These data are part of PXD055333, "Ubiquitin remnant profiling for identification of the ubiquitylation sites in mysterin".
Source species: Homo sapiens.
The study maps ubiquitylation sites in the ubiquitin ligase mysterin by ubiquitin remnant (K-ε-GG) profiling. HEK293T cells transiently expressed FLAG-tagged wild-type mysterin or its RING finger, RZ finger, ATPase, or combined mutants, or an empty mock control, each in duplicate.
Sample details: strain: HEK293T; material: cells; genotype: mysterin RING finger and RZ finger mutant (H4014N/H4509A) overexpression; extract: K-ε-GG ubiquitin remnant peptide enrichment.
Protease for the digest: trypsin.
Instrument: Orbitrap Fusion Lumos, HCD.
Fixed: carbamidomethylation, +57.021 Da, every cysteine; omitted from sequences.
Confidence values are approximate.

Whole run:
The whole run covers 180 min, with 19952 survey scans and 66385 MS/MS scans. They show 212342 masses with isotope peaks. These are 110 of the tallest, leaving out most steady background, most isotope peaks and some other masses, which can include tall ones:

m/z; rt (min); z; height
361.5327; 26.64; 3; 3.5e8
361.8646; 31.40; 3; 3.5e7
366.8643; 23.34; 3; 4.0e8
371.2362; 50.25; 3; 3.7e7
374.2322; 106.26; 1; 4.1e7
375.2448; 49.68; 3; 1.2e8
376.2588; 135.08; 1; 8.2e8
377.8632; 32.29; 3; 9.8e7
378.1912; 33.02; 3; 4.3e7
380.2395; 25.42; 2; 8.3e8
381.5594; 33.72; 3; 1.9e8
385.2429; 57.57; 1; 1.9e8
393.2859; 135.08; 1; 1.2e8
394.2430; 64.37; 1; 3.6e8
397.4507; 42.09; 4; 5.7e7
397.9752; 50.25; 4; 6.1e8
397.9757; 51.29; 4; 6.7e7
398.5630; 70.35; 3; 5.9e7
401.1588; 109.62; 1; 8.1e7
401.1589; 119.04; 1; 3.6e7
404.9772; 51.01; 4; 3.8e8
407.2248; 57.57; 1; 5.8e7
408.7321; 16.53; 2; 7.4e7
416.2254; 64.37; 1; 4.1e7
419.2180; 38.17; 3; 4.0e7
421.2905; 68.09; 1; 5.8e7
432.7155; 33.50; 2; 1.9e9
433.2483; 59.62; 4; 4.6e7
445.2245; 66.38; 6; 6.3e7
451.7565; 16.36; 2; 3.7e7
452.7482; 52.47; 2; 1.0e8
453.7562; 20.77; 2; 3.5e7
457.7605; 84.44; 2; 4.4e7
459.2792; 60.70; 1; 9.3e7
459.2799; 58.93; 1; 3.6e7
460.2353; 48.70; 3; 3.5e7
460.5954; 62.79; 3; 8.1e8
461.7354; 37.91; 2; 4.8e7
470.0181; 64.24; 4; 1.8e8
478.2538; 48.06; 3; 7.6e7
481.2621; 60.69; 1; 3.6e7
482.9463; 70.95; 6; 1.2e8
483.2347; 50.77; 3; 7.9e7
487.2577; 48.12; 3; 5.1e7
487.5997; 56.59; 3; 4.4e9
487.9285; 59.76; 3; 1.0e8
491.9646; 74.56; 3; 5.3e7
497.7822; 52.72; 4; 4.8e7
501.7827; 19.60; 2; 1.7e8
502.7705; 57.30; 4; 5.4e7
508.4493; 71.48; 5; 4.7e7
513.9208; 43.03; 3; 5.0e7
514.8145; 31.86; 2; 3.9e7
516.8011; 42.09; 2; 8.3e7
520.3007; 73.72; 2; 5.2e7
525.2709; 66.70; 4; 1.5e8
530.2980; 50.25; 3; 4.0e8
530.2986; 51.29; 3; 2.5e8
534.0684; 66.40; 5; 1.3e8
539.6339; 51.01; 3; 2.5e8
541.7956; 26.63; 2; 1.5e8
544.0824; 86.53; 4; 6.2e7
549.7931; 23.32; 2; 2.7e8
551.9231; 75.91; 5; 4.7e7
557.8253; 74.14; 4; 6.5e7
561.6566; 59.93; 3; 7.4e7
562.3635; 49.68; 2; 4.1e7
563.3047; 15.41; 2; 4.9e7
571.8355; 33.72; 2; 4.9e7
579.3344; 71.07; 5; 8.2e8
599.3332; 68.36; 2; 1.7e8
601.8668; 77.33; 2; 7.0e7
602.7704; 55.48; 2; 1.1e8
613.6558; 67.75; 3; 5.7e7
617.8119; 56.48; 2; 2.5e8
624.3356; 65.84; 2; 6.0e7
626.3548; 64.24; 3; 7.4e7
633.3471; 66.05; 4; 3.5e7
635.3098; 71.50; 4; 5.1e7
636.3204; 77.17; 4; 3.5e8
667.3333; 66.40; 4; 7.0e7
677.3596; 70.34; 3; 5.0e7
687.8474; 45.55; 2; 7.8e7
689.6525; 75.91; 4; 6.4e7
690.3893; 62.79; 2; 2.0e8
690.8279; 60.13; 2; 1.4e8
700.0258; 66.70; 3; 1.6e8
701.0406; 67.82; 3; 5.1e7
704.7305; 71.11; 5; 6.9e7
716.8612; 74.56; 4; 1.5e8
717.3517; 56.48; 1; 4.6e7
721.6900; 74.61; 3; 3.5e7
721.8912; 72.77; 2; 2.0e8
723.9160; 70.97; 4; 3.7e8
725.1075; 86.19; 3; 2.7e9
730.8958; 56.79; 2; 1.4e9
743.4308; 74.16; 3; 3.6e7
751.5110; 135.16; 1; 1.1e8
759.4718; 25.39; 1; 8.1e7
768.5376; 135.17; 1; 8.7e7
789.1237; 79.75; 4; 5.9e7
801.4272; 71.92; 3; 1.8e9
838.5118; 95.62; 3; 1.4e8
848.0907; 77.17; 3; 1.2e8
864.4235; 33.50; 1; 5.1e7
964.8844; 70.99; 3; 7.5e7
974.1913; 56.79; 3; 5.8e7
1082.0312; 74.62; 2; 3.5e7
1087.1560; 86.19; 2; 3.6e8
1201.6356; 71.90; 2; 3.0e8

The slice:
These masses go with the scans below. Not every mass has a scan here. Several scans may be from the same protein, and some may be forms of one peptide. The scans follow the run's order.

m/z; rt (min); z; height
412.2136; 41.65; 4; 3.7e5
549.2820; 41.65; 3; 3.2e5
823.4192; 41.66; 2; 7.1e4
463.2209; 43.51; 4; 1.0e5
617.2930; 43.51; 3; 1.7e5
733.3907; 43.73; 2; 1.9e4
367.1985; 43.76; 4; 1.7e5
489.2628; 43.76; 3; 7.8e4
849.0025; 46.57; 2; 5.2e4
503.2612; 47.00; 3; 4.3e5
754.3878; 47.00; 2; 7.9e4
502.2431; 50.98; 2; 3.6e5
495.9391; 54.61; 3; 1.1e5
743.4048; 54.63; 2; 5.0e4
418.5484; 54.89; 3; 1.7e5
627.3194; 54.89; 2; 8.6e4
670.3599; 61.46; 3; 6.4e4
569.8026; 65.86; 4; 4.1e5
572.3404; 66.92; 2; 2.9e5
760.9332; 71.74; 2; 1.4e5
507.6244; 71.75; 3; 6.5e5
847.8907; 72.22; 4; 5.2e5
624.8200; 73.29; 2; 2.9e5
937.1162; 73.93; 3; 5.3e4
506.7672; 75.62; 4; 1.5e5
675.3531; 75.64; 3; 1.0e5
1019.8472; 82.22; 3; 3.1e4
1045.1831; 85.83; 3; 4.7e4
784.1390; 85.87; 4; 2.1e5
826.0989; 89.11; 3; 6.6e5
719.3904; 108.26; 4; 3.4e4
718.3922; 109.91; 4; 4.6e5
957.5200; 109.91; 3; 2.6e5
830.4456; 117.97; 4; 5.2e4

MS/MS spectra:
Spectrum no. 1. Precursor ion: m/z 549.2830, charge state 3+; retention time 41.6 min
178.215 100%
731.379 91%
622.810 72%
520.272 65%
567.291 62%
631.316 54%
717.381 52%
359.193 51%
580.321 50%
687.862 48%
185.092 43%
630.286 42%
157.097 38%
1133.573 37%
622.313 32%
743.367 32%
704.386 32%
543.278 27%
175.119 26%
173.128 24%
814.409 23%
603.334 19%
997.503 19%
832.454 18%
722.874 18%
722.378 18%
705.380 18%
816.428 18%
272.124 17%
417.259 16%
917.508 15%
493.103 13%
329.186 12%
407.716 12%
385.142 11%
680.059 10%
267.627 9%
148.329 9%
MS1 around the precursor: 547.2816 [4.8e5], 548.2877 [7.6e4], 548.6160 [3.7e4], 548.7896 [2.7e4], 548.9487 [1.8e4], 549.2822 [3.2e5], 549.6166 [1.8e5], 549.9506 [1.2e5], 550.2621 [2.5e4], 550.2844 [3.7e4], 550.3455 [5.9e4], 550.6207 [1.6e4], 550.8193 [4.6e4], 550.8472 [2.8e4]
Peak labels: 175.119 [y1 +R] | 417.259 [y2 +K[+114.0429]] | 580.321 [y3 +Y] | 717.381 [y4 +H] | 359.193 [y4 2+] | 917.508 [y6 +TV] | 1133.573 [y8 +SE] | 567.291 [y8 2+] | 631.316 [y9 2+ +Q] | 687.862 [y10 2+ +L] | 731.379 [y11 2+ +S] | 520.272 [y12 3+ +P] | 185.092 [b2 +SP] | 272.124 [b3 +S] | 622.313 [y9-H2O 2+] | 622.810 [y9-NH3 2+] | 722.378 [y11-H2O 2+] | 157.097 [a2] | 543.278 [parent-H2O 3+] | 329.186 [int SLQ] | 722.874 [y11-H2O 2+ M+1]
Proposed sequence: SPSLQSETVHYK[+114.0429]R
Assignment confidence: 0.99
Close rivals: none close
From: E3 ubiquitin-protein ligase MGRN1 (MGRN1, O60291)

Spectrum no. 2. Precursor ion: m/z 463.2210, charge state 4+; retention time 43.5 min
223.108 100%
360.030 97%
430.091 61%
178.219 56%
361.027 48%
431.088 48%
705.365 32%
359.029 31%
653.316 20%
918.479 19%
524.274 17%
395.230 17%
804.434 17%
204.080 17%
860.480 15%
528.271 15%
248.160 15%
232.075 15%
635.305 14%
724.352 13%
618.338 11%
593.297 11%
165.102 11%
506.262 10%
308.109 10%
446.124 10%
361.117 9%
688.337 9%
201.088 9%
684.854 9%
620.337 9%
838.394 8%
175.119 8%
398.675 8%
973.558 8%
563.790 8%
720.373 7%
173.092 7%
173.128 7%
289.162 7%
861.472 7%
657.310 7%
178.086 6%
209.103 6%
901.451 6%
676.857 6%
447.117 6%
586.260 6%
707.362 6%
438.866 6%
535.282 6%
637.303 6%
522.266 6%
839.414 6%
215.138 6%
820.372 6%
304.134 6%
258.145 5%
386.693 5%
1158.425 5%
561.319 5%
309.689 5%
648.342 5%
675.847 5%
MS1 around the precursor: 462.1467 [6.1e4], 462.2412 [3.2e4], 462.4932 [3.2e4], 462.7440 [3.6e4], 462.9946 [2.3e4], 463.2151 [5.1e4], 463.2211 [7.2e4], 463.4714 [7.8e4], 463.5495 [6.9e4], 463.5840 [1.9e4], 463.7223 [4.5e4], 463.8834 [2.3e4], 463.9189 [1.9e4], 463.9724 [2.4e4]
Peak labels: 175.119 [y1 +R] | 289.162 [y2 +N] | 618.338 [y4 +SK[+114.0429]] | 705.365 [y5 +S] | 804.434 [y6 +V] | 918.479 [y7 +N] | 528.271 [y8 2+ +H] | 563.790 [y9 2+ +A] | 620.337 [y10 2+ +I] | 684.854 [y11 2+ +E] | 720.373 [y12 2+ +A] | 688.337 [y5-NH3] | 901.451 [y7-NH3] | 675.847 [y11-H2O 2+] | 223.108 [a2] | 361.117 [int CAE]
Proposed sequence: SYCAEIAHNVSSK[+114.0429]NR
Assignment confidence: 0.99
Close rivals: none close
From: Large ribosomal subunit protein eL32 (RPL32, P62910)

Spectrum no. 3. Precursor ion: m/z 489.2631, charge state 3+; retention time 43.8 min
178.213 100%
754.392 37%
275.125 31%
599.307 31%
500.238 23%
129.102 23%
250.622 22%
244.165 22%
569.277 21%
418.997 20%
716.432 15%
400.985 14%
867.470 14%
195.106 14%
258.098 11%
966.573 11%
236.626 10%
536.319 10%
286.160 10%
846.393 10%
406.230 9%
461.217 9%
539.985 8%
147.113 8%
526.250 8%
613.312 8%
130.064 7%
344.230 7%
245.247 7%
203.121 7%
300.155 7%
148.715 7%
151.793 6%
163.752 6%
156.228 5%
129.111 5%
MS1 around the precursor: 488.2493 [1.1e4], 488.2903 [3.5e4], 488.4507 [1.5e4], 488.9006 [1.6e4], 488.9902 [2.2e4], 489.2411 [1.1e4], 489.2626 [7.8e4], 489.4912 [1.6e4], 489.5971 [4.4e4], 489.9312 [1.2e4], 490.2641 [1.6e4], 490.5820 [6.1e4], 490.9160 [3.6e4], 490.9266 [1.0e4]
Peak labels: 147.113 [y1 +K] | 536.319 [y3 +K[+114.0429]F] | 754.392 [y5 +SM] | 867.470 [y6 +L] | 275.125 [b2 +HH] | 500.238 [b4 +PQ] | 250.622 [b4 2+] | 599.307 [b5 +V] | 300.155 [b5 2+] | 129.102 [y1-H2O] | 461.217 [int SMK[+114.0429]]
Proposed sequence: HHPQVLSMK[+114.0429]FK
Assignment confidence: 0.98
Close rivals: none close
From: Bifunctional purine biosynthesis protein ATIC (ATIC, P31939)

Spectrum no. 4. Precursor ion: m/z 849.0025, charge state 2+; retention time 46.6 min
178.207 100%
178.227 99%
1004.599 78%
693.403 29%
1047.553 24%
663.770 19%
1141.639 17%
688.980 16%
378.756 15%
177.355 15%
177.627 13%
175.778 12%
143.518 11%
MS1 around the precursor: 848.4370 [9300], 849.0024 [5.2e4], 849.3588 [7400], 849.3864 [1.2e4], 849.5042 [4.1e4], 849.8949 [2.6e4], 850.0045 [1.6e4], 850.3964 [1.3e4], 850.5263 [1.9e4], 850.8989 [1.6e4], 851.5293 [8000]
Peak labels: 1004.599 [y10] | 1141.639 [y11 +H] | 693.403 [b5]
Proposed sequence: VK[+114.0429]TLHPAVHAGILAR
Assignment confidence: 0.60
Close rivals: none close
From: Bifunctional purine biosynthesis protein ATIC (ATIC, P31939), if the peptide is right

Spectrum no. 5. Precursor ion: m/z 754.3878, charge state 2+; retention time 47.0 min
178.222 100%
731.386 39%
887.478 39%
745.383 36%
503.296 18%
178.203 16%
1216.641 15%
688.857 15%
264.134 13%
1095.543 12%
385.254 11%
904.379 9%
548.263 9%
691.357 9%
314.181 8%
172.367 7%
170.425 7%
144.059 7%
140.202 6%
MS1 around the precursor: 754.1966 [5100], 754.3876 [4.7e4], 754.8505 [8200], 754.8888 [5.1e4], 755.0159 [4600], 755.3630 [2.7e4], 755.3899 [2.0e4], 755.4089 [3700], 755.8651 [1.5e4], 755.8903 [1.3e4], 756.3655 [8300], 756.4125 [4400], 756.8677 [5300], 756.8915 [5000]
Peak labels: 385.254 [y3 +PLR] | 731.386 [y6 +SQM] | 887.478 [y8 +GV] | 1216.641 [y10 +SK[+114.0429]] | 264.134 [a2] | 745.383 [parent-H2O 2+]
Proposed sequence: QYSK[+114.0429]GVSQMPLR
Assignment confidence: 0.90
Close rivals: none close
From: Bifunctional purine biosynthesis protein ATIC (ATIC, P31939)

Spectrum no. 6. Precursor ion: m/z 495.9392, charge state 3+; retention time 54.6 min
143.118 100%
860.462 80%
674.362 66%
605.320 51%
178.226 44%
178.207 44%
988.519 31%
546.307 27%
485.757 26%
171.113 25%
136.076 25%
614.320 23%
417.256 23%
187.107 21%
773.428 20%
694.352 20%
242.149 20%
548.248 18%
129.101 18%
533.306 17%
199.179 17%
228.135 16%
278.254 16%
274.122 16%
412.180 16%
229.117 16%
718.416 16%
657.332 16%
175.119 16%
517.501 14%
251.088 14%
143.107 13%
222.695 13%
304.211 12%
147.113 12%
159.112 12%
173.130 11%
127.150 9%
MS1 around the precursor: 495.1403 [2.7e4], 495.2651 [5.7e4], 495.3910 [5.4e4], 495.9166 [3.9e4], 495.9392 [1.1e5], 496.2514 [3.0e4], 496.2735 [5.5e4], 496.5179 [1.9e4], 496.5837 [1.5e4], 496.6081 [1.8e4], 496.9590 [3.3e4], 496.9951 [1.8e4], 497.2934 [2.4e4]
Peak labels: 175.119 [y1 +R] | 417.256 [y2 +K[+114.0429]] | 546.307 [y3 +E] | 674.362 [y4 +Q] | 773.428 [y5 +V] | 860.462 [y6 +S] | 988.519 [y7 +Q] | 171.113 [b2 +GI] | 657.332 [y4-NH3] | 485.757 [y7-H2O 2+] | 143.118 [a2] | 159.112 [int SV-CO] | 187.107 [int SV] | 228.135 [int VQ] | 229.117 [int LD]
Proposed sequence: GILDVQSVQEK[+114.0429]R
Assignment confidence: 0.99
Close rivals: none close
From: Small VCP/p97-interacting protein (SVIP, Q8NHG7)

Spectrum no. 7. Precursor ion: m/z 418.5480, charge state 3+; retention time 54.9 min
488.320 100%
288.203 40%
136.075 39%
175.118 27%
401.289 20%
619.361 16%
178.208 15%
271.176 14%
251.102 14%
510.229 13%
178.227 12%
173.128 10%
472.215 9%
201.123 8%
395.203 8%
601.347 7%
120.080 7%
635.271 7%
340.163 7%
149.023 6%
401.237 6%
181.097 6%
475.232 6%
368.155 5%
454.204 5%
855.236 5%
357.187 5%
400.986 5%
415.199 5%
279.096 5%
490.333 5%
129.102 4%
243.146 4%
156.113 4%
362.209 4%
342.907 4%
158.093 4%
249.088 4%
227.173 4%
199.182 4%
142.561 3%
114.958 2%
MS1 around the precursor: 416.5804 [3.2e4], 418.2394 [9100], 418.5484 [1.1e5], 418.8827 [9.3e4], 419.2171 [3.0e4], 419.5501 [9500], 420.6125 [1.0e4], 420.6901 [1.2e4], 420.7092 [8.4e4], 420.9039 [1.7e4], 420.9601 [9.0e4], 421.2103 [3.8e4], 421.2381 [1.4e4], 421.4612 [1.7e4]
Peak labels: 175.118 [y1 +R] | 288.203 [y2 +I] | 401.289 [y3 +I] | 488.320 [y4 +S] | 619.361 [y5 +M] | 357.187 [b2 +NK[+114.0429]] | 472.215 [b3 +D] | 635.271 [b4 +Y] | 158.093 [y1-NH3] | 271.176 [y2-NH3] | 601.347 [y5-H2O] | 340.163 [b2-NH3] | 454.204 [b3-H2O] | 173.128 [int SI-CO] | 199.182 [int II-CO] | 201.123 [int SI] | 227.173 [int II] | 251.102 [int DY-CO] | 279.096 [int DY] | 136.075 [imm Y]
Proposed sequence: NK[+114.0429]DYMSIIR
Assignment confidence: 0.99
Close rivals: none close
From: Bifunctional UDP-N-acetylglucosamine 2-epimerase/N-acetylmannosamine kinase (GNE, Q9Y223)

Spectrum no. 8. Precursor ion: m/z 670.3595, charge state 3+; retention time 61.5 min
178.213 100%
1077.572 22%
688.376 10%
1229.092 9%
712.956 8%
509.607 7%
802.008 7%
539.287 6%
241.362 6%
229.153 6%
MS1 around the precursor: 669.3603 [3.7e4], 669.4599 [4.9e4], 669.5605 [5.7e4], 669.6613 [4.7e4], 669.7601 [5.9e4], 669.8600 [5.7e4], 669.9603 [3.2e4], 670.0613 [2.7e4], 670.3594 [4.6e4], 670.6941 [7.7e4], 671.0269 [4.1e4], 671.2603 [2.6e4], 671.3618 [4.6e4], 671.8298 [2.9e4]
Peak labels: 1077.572 [y10] | 539.287 [y10 2+] | 688.376 [b5]
Proposed sequence: FK[+114.0429]GQILMPNIGYGSNKK
Assignment confidence: 0.60
Close rivals: none close
From: Large ribosomal subunit protein eL32 (RPL32, P62910), if the peptide is right

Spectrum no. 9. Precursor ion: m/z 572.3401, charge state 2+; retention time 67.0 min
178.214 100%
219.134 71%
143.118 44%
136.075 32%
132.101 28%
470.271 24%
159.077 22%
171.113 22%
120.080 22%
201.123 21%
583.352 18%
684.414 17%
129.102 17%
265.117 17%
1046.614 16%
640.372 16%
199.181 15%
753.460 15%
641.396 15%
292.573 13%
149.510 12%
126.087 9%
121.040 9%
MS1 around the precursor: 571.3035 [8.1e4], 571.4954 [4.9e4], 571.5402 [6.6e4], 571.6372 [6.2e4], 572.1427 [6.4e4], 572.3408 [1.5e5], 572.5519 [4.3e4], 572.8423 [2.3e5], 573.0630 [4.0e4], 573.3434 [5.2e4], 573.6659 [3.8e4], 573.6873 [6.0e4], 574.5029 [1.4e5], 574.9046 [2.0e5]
Peak labels: 132.101 [y1 +L] | 219.134 [y2 +S] | 171.113 [b2 +AV] | 640.372 [b5 +NK[+114.0429]L] | 753.460 [b6 +L] | 201.123 [y2-H2O] | 143.118 [a2] | 470.271 [int NK[+114.0429]L] | 583.352 [int NK[+114.0429]LL]
Proposed sequence: AVNK[+114.0429]LLTASL
Assignment confidence: 0.99
Close rivals: none close
From: DDB1- and CUL4-associated factor 16 (DCAF16, Q9NXF7)

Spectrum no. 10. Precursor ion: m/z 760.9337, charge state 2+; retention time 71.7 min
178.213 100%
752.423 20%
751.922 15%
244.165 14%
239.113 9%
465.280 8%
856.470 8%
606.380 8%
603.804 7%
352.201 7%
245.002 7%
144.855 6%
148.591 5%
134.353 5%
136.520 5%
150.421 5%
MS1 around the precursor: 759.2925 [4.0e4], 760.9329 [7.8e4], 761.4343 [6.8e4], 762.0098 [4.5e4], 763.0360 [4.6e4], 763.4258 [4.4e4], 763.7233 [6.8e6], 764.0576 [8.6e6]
Peak labels: 244.165 [y2 +PK] | 856.470 [y8] | 239.113 [b2 +HT] | 352.201 [b3 +I] | 465.280 [b4 +I] | 751.922 [parent-H2O 2+] | 752.423 [parent-NH3 2+]
Proposed sequence: HTIIISWGGVNVPK
Assignment confidence: 0.90
Close rivals: none close
From: Filamin-C (FLNC, Q14315)

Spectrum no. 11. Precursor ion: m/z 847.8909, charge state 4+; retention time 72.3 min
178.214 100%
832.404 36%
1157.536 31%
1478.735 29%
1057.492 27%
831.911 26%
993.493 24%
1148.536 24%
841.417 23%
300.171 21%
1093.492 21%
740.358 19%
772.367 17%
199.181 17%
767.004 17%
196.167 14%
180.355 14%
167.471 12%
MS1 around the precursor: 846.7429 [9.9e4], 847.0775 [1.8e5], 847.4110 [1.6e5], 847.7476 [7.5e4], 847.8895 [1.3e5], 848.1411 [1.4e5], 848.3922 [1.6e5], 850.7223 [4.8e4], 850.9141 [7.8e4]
Peak labels: 993.493 [y8] | 1478.735 [y13] | 831.911 [y15 2+ +PS] | 300.171 [b2 +LW]
Proposed sequence: LWTSASDQQMTEFSNPSPSTSISAEGK[+114.0429]TMR
Assignment confidence: 0.60
Close rivals: none close
From: Nucleoporin NDC1 (NDC1, Q9BTX1), if the peptide is right

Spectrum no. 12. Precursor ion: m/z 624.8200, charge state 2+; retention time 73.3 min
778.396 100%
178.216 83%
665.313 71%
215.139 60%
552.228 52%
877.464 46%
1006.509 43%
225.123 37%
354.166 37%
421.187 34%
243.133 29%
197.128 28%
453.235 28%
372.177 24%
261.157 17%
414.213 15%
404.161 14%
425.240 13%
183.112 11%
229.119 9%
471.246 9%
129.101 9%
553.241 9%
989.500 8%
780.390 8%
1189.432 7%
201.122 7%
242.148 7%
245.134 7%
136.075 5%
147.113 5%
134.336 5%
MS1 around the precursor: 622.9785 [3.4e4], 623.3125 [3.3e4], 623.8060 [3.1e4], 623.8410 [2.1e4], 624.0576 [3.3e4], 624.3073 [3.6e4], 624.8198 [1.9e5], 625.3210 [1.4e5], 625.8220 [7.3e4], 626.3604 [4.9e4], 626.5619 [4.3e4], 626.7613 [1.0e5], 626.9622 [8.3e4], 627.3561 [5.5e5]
Peak labels: 147.113 [y1 +K] | 261.157 [y2 +N] | 421.187 [y3 +C] | 552.228 [y4 +M] | 665.313 [y5 +L] | 778.396 [y6 +L] | 877.464 [y7 +V] | 1006.509 [y8 +E] | 243.133 [b2 +EL] | 372.177 [b3 +E] | 471.246 [b4 +V] | 129.101 [y1-H2O] | 404.161 [y3-NH3] | 225.123 [b2-H2O] | 354.166 [b3-H2O] | 453.235 [b4-H2O] | 215.139 [a2] | 201.122 [int EV-CO] | 229.119 [int EV] | 245.134 [int LM]
Proposed sequence: ELEVLLMCNK
Assignment confidence: 0.99
Close rivals: none close
From: Large ribosomal subunit protein eL32 (RPL32, P62910)

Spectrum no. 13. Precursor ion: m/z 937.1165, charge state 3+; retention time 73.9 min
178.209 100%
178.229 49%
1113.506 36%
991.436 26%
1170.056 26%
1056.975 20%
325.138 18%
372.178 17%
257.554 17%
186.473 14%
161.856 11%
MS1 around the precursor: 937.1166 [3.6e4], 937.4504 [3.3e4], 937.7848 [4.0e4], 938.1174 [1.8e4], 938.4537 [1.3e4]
Peak labels: 991.436 [y16 2+] | 1056.975 [y17 2+ +M] | 1113.506 [y18 2+ +L] | 1170.056 [y19 2+ +L] | 372.178 [b3 +ELE]
Proposed sequence: ELEVLLMCNK[+114.0429]SYCAEIAHNVSSK
Assignment confidence: 0.40
Close rivals: ELEVLLMCNKSYCAEIAHNVSSK[+114.0429] [0.20]
Too few site-determining ions to place the modification firmly.
From: Large ribosomal subunit protein eL32 (RPL32, P62910), if the peptide is right

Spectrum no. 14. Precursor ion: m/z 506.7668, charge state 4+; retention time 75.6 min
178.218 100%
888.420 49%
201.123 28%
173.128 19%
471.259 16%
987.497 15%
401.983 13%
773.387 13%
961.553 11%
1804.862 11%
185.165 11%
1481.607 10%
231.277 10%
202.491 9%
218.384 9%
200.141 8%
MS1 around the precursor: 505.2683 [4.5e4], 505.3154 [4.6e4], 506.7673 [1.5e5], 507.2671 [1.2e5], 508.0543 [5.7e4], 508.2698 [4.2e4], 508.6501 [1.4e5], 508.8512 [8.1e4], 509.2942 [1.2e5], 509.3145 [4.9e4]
Peak labels: 773.387 [y6] | 888.420 [y7 +D] | 987.497 [y8 +V] | 471.259 [b3 +DLK[+114.0429]] | 201.123 [a2]
Proposed sequence: DLK[+114.0429]PENILVDNDFHIK
Assignment confidence: 0.90
Close rivals: none close
From: Receptor-interacting serine/threonine-protein kinase 1 (RIPK1, Q13546)

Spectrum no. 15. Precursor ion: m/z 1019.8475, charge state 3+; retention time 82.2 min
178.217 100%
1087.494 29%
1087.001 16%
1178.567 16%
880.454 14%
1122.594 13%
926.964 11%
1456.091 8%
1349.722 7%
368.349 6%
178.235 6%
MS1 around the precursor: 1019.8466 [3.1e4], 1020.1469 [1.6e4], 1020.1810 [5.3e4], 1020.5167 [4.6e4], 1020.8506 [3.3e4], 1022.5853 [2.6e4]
Peak labels: 880.454 [y8] | 1122.594 [y9 +K[+114.0429]] | 1349.722 [y11 +NI] | 1178.567 [b11]
Proposed sequence: [-17.0265]-QLASEDISHITPTQGFNIK[+114.0429]SVQSQGFK
Assignment confidence: 0.60
Close rivals: none close
From: ADP-ribosylation factor-like protein 3 (ARL3, P36405), if the peptide is right

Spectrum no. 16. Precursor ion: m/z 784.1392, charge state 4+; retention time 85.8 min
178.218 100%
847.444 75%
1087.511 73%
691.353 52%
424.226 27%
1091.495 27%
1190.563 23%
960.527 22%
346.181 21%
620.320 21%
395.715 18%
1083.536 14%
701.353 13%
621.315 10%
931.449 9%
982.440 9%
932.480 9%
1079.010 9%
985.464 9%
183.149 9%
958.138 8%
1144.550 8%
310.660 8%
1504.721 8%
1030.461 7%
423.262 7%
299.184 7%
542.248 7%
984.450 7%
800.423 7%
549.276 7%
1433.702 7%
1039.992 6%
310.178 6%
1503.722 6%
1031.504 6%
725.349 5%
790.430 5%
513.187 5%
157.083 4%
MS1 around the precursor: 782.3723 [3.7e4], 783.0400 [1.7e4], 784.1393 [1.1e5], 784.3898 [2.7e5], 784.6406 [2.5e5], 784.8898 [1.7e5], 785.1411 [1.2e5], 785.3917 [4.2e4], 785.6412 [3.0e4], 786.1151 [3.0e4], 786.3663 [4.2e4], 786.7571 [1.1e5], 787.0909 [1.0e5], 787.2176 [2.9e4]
Peak labels: 310.178 [y2 +YK] | 423.262 [y3 +L] | 701.353 [y5 +YD] | 800.423 [y6 +V] | 931.449 [y7 +M] | 1091.495 [y8 +C] | 1190.563 [y9 +V] | 1503.722 [y11 +AK[+114.0429]] | 982.440 [y15 2+] | 1087.511 [y17 2+ +PL] | 725.349 [y17 3+] | 549.276 [b6] | 620.320 [b7 +A] | 310.660 [b7 2+] | 691.353 [b8 +A] | 346.181 [b8 2+] | 790.430 [b9 +V] | 395.715 [b9 2+] | 847.444 [b10 +G] | 424.226 [b10 2+] | 960.527 [b11 +I] | 1030.461 [y16-NH3 2+] | 1079.010 [y17-NH3 2+] | 542.248 [int PLSED] | 1504.721 [y11 M+1]
Proposed sequence: HVSPAGAAVGIPLSEDEAK[+114.0429]VCMVYDLYK
Assignment confidence: 0.99
Close rivals: none close
From: Bifunctional purine biosynthesis protein ATIC (ATIC, P31939)

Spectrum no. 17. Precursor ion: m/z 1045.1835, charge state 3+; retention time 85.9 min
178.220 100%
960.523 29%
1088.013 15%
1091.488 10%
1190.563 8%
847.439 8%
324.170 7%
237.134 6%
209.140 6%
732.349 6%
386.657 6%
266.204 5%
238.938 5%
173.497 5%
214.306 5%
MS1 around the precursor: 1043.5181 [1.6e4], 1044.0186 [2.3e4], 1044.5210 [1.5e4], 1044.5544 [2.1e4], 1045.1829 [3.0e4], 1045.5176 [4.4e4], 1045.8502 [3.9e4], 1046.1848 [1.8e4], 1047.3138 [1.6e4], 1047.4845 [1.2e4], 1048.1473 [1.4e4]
Same neutral mass as scan 16, in a different charge state and at about the same time. The peaks in common include that scan's b10, b11, y8 and y9.
Peak labels: 1091.488 [y8] | 1190.563 [y9 +V] | 237.134 [b2 +HV] | 324.170 [b3 +S] | 847.439 [b10] | 960.523 [b11 +I] | 209.140 [a2]
Proposed sequence: HVSPAGAAVGIPLSEDEAK[+114.0429]VCMVYDLYK
Assignment confidence: 0.60
Close rivals: none close
From: Bifunctional purine biosynthesis protein ATIC (ATIC, P31939), if the peptide is right

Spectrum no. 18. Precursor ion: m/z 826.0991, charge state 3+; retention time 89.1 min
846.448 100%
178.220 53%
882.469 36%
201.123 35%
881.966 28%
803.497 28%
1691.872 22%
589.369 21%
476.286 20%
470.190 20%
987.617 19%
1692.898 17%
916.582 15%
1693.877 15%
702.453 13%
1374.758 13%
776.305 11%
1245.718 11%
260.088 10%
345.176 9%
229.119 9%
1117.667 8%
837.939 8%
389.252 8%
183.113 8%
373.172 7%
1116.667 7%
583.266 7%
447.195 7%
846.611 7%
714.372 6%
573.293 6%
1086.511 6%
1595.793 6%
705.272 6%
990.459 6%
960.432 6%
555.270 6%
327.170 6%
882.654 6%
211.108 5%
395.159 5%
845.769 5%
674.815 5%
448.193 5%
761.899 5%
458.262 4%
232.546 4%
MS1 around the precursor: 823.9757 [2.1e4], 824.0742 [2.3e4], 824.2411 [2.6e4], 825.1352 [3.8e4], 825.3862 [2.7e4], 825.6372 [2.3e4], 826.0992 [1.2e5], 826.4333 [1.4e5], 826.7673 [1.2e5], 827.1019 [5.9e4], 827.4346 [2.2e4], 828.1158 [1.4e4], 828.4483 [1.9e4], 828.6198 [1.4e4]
Peak labels: 389.252 [y2 +K[+114.0429]K] | 476.286 [y3 +S] | 589.369 [y4 +L] | 702.453 [y5 +I] | 803.497 [y6 +T] | 916.582 [y7 +L] | 987.617 [y8 +A] | 1116.667 [y9 +E] | 1245.718 [y10 +E] | 1374.758 [y11 +E] | 1691.872 [y14 +PGY] | 846.448 [y14 2+] | 881.966 [y15 2+ +A] | 229.119 [b2 +EV] | 714.372 [b7] | 882.469 [b9 +AP] | 837.939 [y14-NH3 2+] | 211.108 [b2-H2O] | 470.190 [b5-H2O] | 583.266 [b6-H2O] | 201.123 [a2] | 260.088 [int SDG] | 373.172 [int SDGI] | 705.272 [int PGYEEE] | 1117.667 [y9 M+1]
Proposed sequence: EVSDGIIAPGYEEEALTILSK[+114.0429]K
Assignment confidence: 0.95
Close rivals: none close
From: Bifunctional purine biosynthesis protein ATIC (ATIC, P31939)

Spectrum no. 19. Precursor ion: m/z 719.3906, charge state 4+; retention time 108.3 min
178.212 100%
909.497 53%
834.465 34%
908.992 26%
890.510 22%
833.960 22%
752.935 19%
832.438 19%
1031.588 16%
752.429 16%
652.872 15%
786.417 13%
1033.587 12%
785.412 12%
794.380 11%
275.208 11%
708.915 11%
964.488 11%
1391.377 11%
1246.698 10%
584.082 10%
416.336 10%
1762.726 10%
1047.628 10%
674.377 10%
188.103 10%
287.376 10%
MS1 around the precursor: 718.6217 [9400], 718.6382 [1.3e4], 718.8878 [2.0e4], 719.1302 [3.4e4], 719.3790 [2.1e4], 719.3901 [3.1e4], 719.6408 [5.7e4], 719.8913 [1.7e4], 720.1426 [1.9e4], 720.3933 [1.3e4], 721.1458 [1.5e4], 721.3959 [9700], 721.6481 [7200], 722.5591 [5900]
Peak labels: 275.208 [y2 +KK] | 1031.588 [y8] | 708.915 [y12 2+] | 752.429 [y13 2+ +S] | 833.960 [y14 2+ +Y] | 890.510 [y15 2+ +L] | 188.103 [a2] | 752.935 [y13 2+ M+1] | 834.465 [y14 2+ M+1]
Proposed sequence: NTFQSGFLSILYSIGSKPLQIW[+3.9949]DKK
Assignment confidence: 0.35
Close rivals: none close
From: Cilia- and flagella-associated protein 20 (CFAP20, Q9Y6A4), if the peptide is right

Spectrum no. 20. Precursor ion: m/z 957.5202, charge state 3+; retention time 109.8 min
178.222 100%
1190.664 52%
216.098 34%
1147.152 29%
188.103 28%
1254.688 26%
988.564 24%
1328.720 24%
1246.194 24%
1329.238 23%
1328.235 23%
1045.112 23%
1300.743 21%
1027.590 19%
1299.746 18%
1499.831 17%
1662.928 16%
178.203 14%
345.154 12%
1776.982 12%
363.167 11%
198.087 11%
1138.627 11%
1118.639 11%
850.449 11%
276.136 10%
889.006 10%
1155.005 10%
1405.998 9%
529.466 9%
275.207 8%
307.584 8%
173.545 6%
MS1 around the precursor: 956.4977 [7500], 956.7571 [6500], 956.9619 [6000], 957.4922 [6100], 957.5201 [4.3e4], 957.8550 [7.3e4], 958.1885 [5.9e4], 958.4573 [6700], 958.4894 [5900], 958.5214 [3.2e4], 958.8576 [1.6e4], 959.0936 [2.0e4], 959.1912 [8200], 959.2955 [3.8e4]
Peak labels: 275.207 [y2 +KK] | 1027.590 [y8] | 1299.746 [y11 +GSK] | 1662.928 [y14 +YSI] | 988.564 [y17 2+ +SIL] | 1045.112 [y18 2+ +L] | 1118.639 [y19 2+ +F] | 1147.152 [y20 2+ +G] | 1190.664 [y21 2+ +S] | 1254.688 [y22 2+ +Q] | 1328.235 [y23 2+ +F] | 216.098 [b2 +NT] | 363.167 [b3 +F] | 1138.627 [y20-NH3 2+] | 1246.194 [y22-NH3 2+] | 198.087 [b2-H2O] | 345.154 [b3-H2O] | 188.103 [a2] | 276.136 [int FQ] | 1300.743 [y11 M+1]
Proposed sequence: NTFQSGFLSILYSIGSKPLQIWDKK
Assignment confidence: 0.99
Close rivals: none close
From: Cilia- and flagella-associated protein 20 (CFAP20, Q9Y6A4)

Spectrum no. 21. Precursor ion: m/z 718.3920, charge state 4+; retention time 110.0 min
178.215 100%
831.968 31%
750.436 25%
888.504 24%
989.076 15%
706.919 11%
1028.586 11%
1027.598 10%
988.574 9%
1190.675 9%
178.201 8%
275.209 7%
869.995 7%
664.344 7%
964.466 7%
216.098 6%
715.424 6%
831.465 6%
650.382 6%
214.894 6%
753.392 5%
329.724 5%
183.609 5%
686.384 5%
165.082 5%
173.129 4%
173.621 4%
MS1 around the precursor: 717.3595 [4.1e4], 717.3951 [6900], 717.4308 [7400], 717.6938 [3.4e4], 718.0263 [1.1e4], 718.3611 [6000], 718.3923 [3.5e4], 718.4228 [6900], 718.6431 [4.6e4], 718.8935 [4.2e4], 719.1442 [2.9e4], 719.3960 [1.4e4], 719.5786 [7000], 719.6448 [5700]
The same neutral mass as scan 20, in a different charge state and at about the same time. The peaks in common include that scan's b2, y2, y8, y17 2+ and y21 2+.
Peak labels: 275.209 [y2 +KK] | 1027.598 [y8] | 650.382 [y11 2+ +GSK] | 706.919 [y12 2+ +I] | 750.436 [y13 2+ +S] | 831.968 [y14 2+ +Y] | 888.504 [y15 2+ +L] | 988.574 [y17 2+ +SI] | 1190.675 [y21 2+] | 216.098 [b2 +NT] | 964.466 [b9-H2O] | 753.392 [int PLQIWD] | 989.076 [y17 2+ M+1]
Proposed sequence: NTFQSGFLSILYSIGSKPLQIWDKK
Assignment confidence: 0.90
Close rivals: none close
From: Cilia- and flagella-associated protein 20 (CFAP20, Q9Y6A4)

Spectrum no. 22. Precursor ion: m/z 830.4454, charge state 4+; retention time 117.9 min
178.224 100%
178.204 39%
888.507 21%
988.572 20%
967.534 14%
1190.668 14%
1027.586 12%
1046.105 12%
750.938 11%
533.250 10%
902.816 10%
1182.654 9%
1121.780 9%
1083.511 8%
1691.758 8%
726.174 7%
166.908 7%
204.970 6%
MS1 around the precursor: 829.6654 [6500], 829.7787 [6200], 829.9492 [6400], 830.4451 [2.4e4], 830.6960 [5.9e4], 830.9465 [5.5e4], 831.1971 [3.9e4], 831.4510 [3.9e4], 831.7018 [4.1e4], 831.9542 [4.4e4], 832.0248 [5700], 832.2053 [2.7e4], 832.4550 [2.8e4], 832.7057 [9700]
Relative to scan 21, the neutral mass is about 448.21 Da heavier. The peaks in common include that scan's y8, y15 2+, y17 2+ and y21 2+.
Peak labels: 1027.586 [y8] | 888.507 [y15 2+] | 988.572 [y17 2+ +SI] | 1190.668 [y21 2+] | 1083.511 [b9] | 533.250 [b9-H2O 2+]
Proposed sequence: [+42.0106]-MFKNTFQSGFLSILYSIGSKPLQIWDKK
Assignment confidence: 0.60
Close rivals: none close
From: Cilia- and flagella-associated protein 20 (CFAP20, Q9Y6A4), if the peptide is right

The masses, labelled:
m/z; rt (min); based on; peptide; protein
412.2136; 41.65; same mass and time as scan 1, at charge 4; SPSLQSETVHYK[+114.0429]R; MGRN1
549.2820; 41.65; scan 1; SPSLQSETVHYK[+114.0429]R; MGRN1
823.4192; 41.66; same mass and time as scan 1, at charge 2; SPSLQSETVHYK[+114.0429]R; MGRN1
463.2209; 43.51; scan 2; SYCAEIAHNVSSK[+114.0429]NR; RPL32
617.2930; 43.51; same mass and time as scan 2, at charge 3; SYCAEIAHNVSSK[+114.0429]NR; RPL32
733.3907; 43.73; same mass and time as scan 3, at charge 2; HHPQVLSMK[+114.0429]FK; ATIC
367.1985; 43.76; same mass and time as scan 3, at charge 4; HHPQVLSMK[+114.0429]FK; ATIC
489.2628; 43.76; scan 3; HHPQVLSMK[+114.0429]FK; ATIC
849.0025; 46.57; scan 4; VK[+114.0429]TLHPAVHAGILAR (uncertain); ATIC, if the peptide is right
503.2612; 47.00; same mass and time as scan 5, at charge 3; QYSK[+114.0429]GVSQMPLR; ATIC
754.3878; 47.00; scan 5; QYSK[+114.0429]GVSQMPLR; ATIC
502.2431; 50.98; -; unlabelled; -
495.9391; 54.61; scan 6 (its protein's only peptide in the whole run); GILDVQSVQEK[+114.0429]R; SVIP (rests on one peptide)
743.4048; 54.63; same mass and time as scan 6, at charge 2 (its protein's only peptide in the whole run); GILDVQSVQEK[+114.0429]R; SVIP (rests on one peptide)
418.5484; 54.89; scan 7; NK[+114.0429]DYMSIIR; GNE
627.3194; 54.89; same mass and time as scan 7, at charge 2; NK[+114.0429]DYMSIIR; GNE
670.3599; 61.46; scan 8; FK[+114.0429]GQILMPNIGYGSNKK (uncertain); RPL32, if the peptide is right
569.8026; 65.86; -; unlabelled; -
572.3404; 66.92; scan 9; AVNK[+114.0429]LLTASL; DCAF16
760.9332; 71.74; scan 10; HTIIISWGGVNVPK; FLNC
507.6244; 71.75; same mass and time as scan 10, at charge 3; HTIIISWGGVNVPK; FLNC
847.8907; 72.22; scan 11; LWTSASDQQMTEFSNPSPSTSISAEGK[+114.0429]TMR (uncertain); NDC1, if the peptide is right
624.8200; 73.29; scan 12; ELEVLLMCNK; RPL32
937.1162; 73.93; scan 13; ELEVLLMCNK[+114.0429]SYCAEIAHNVSSK (only a guess); RPL32, if the peptide is right
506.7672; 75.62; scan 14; DLK[+114.0429]PENILVDNDFHIK; RIPK1
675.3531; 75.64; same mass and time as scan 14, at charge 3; DLK[+114.0429]PENILVDNDFHIK; RIPK1
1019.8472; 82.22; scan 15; [-17.0265]-QLASEDISHITPTQGFNIK[+114.0429]SVQSQGFK (uncertain); ARL3, if the peptide is right
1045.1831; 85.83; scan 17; HVSPAGAAVGIPLSEDEAK[+114.0429]VCMVYDLYK (uncertain); ATIC, if the peptide is right
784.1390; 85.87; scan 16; HVSPAGAAVGIPLSEDEAK[+114.0429]VCMVYDLYK; ATIC
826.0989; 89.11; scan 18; EVSDGIIAPGYEEEALTILSK[+114.0429]K; ATIC
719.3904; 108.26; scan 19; NTFQSGFLSILYSIGSKPLQIW[+3.9949]DKK (only a guess); CFAP20, if the peptide is right
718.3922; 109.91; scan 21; NTFQSGFLSILYSIGSKPLQIWDKK; CFAP20
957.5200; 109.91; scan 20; NTFQSGFLSILYSIGSKPLQIWDKK; CFAP20
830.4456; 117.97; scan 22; [+42.0106]-MFKNTFQSGFLSILYSIGSKPLQIWDKK (uncertain); CFAP20, if the peptide is right

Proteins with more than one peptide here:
- Scans 2 and 12: 2 peptides of Large ribosomal subunit protein eL32 (RPL32, P62910). These scans cover residues 84-108 of its 135 residues. Scans 8 and 13 may belong here too.
- Scans 3, 5, 16 and 18: 4 peptides of Bifunctional purine biosynthesis protein ATIC (ATIC, P31939). These scans cover residues 196-207, 267-294, 336-357 and 469-479 of its 592 residues. Scans 4 and 17 may belong here too.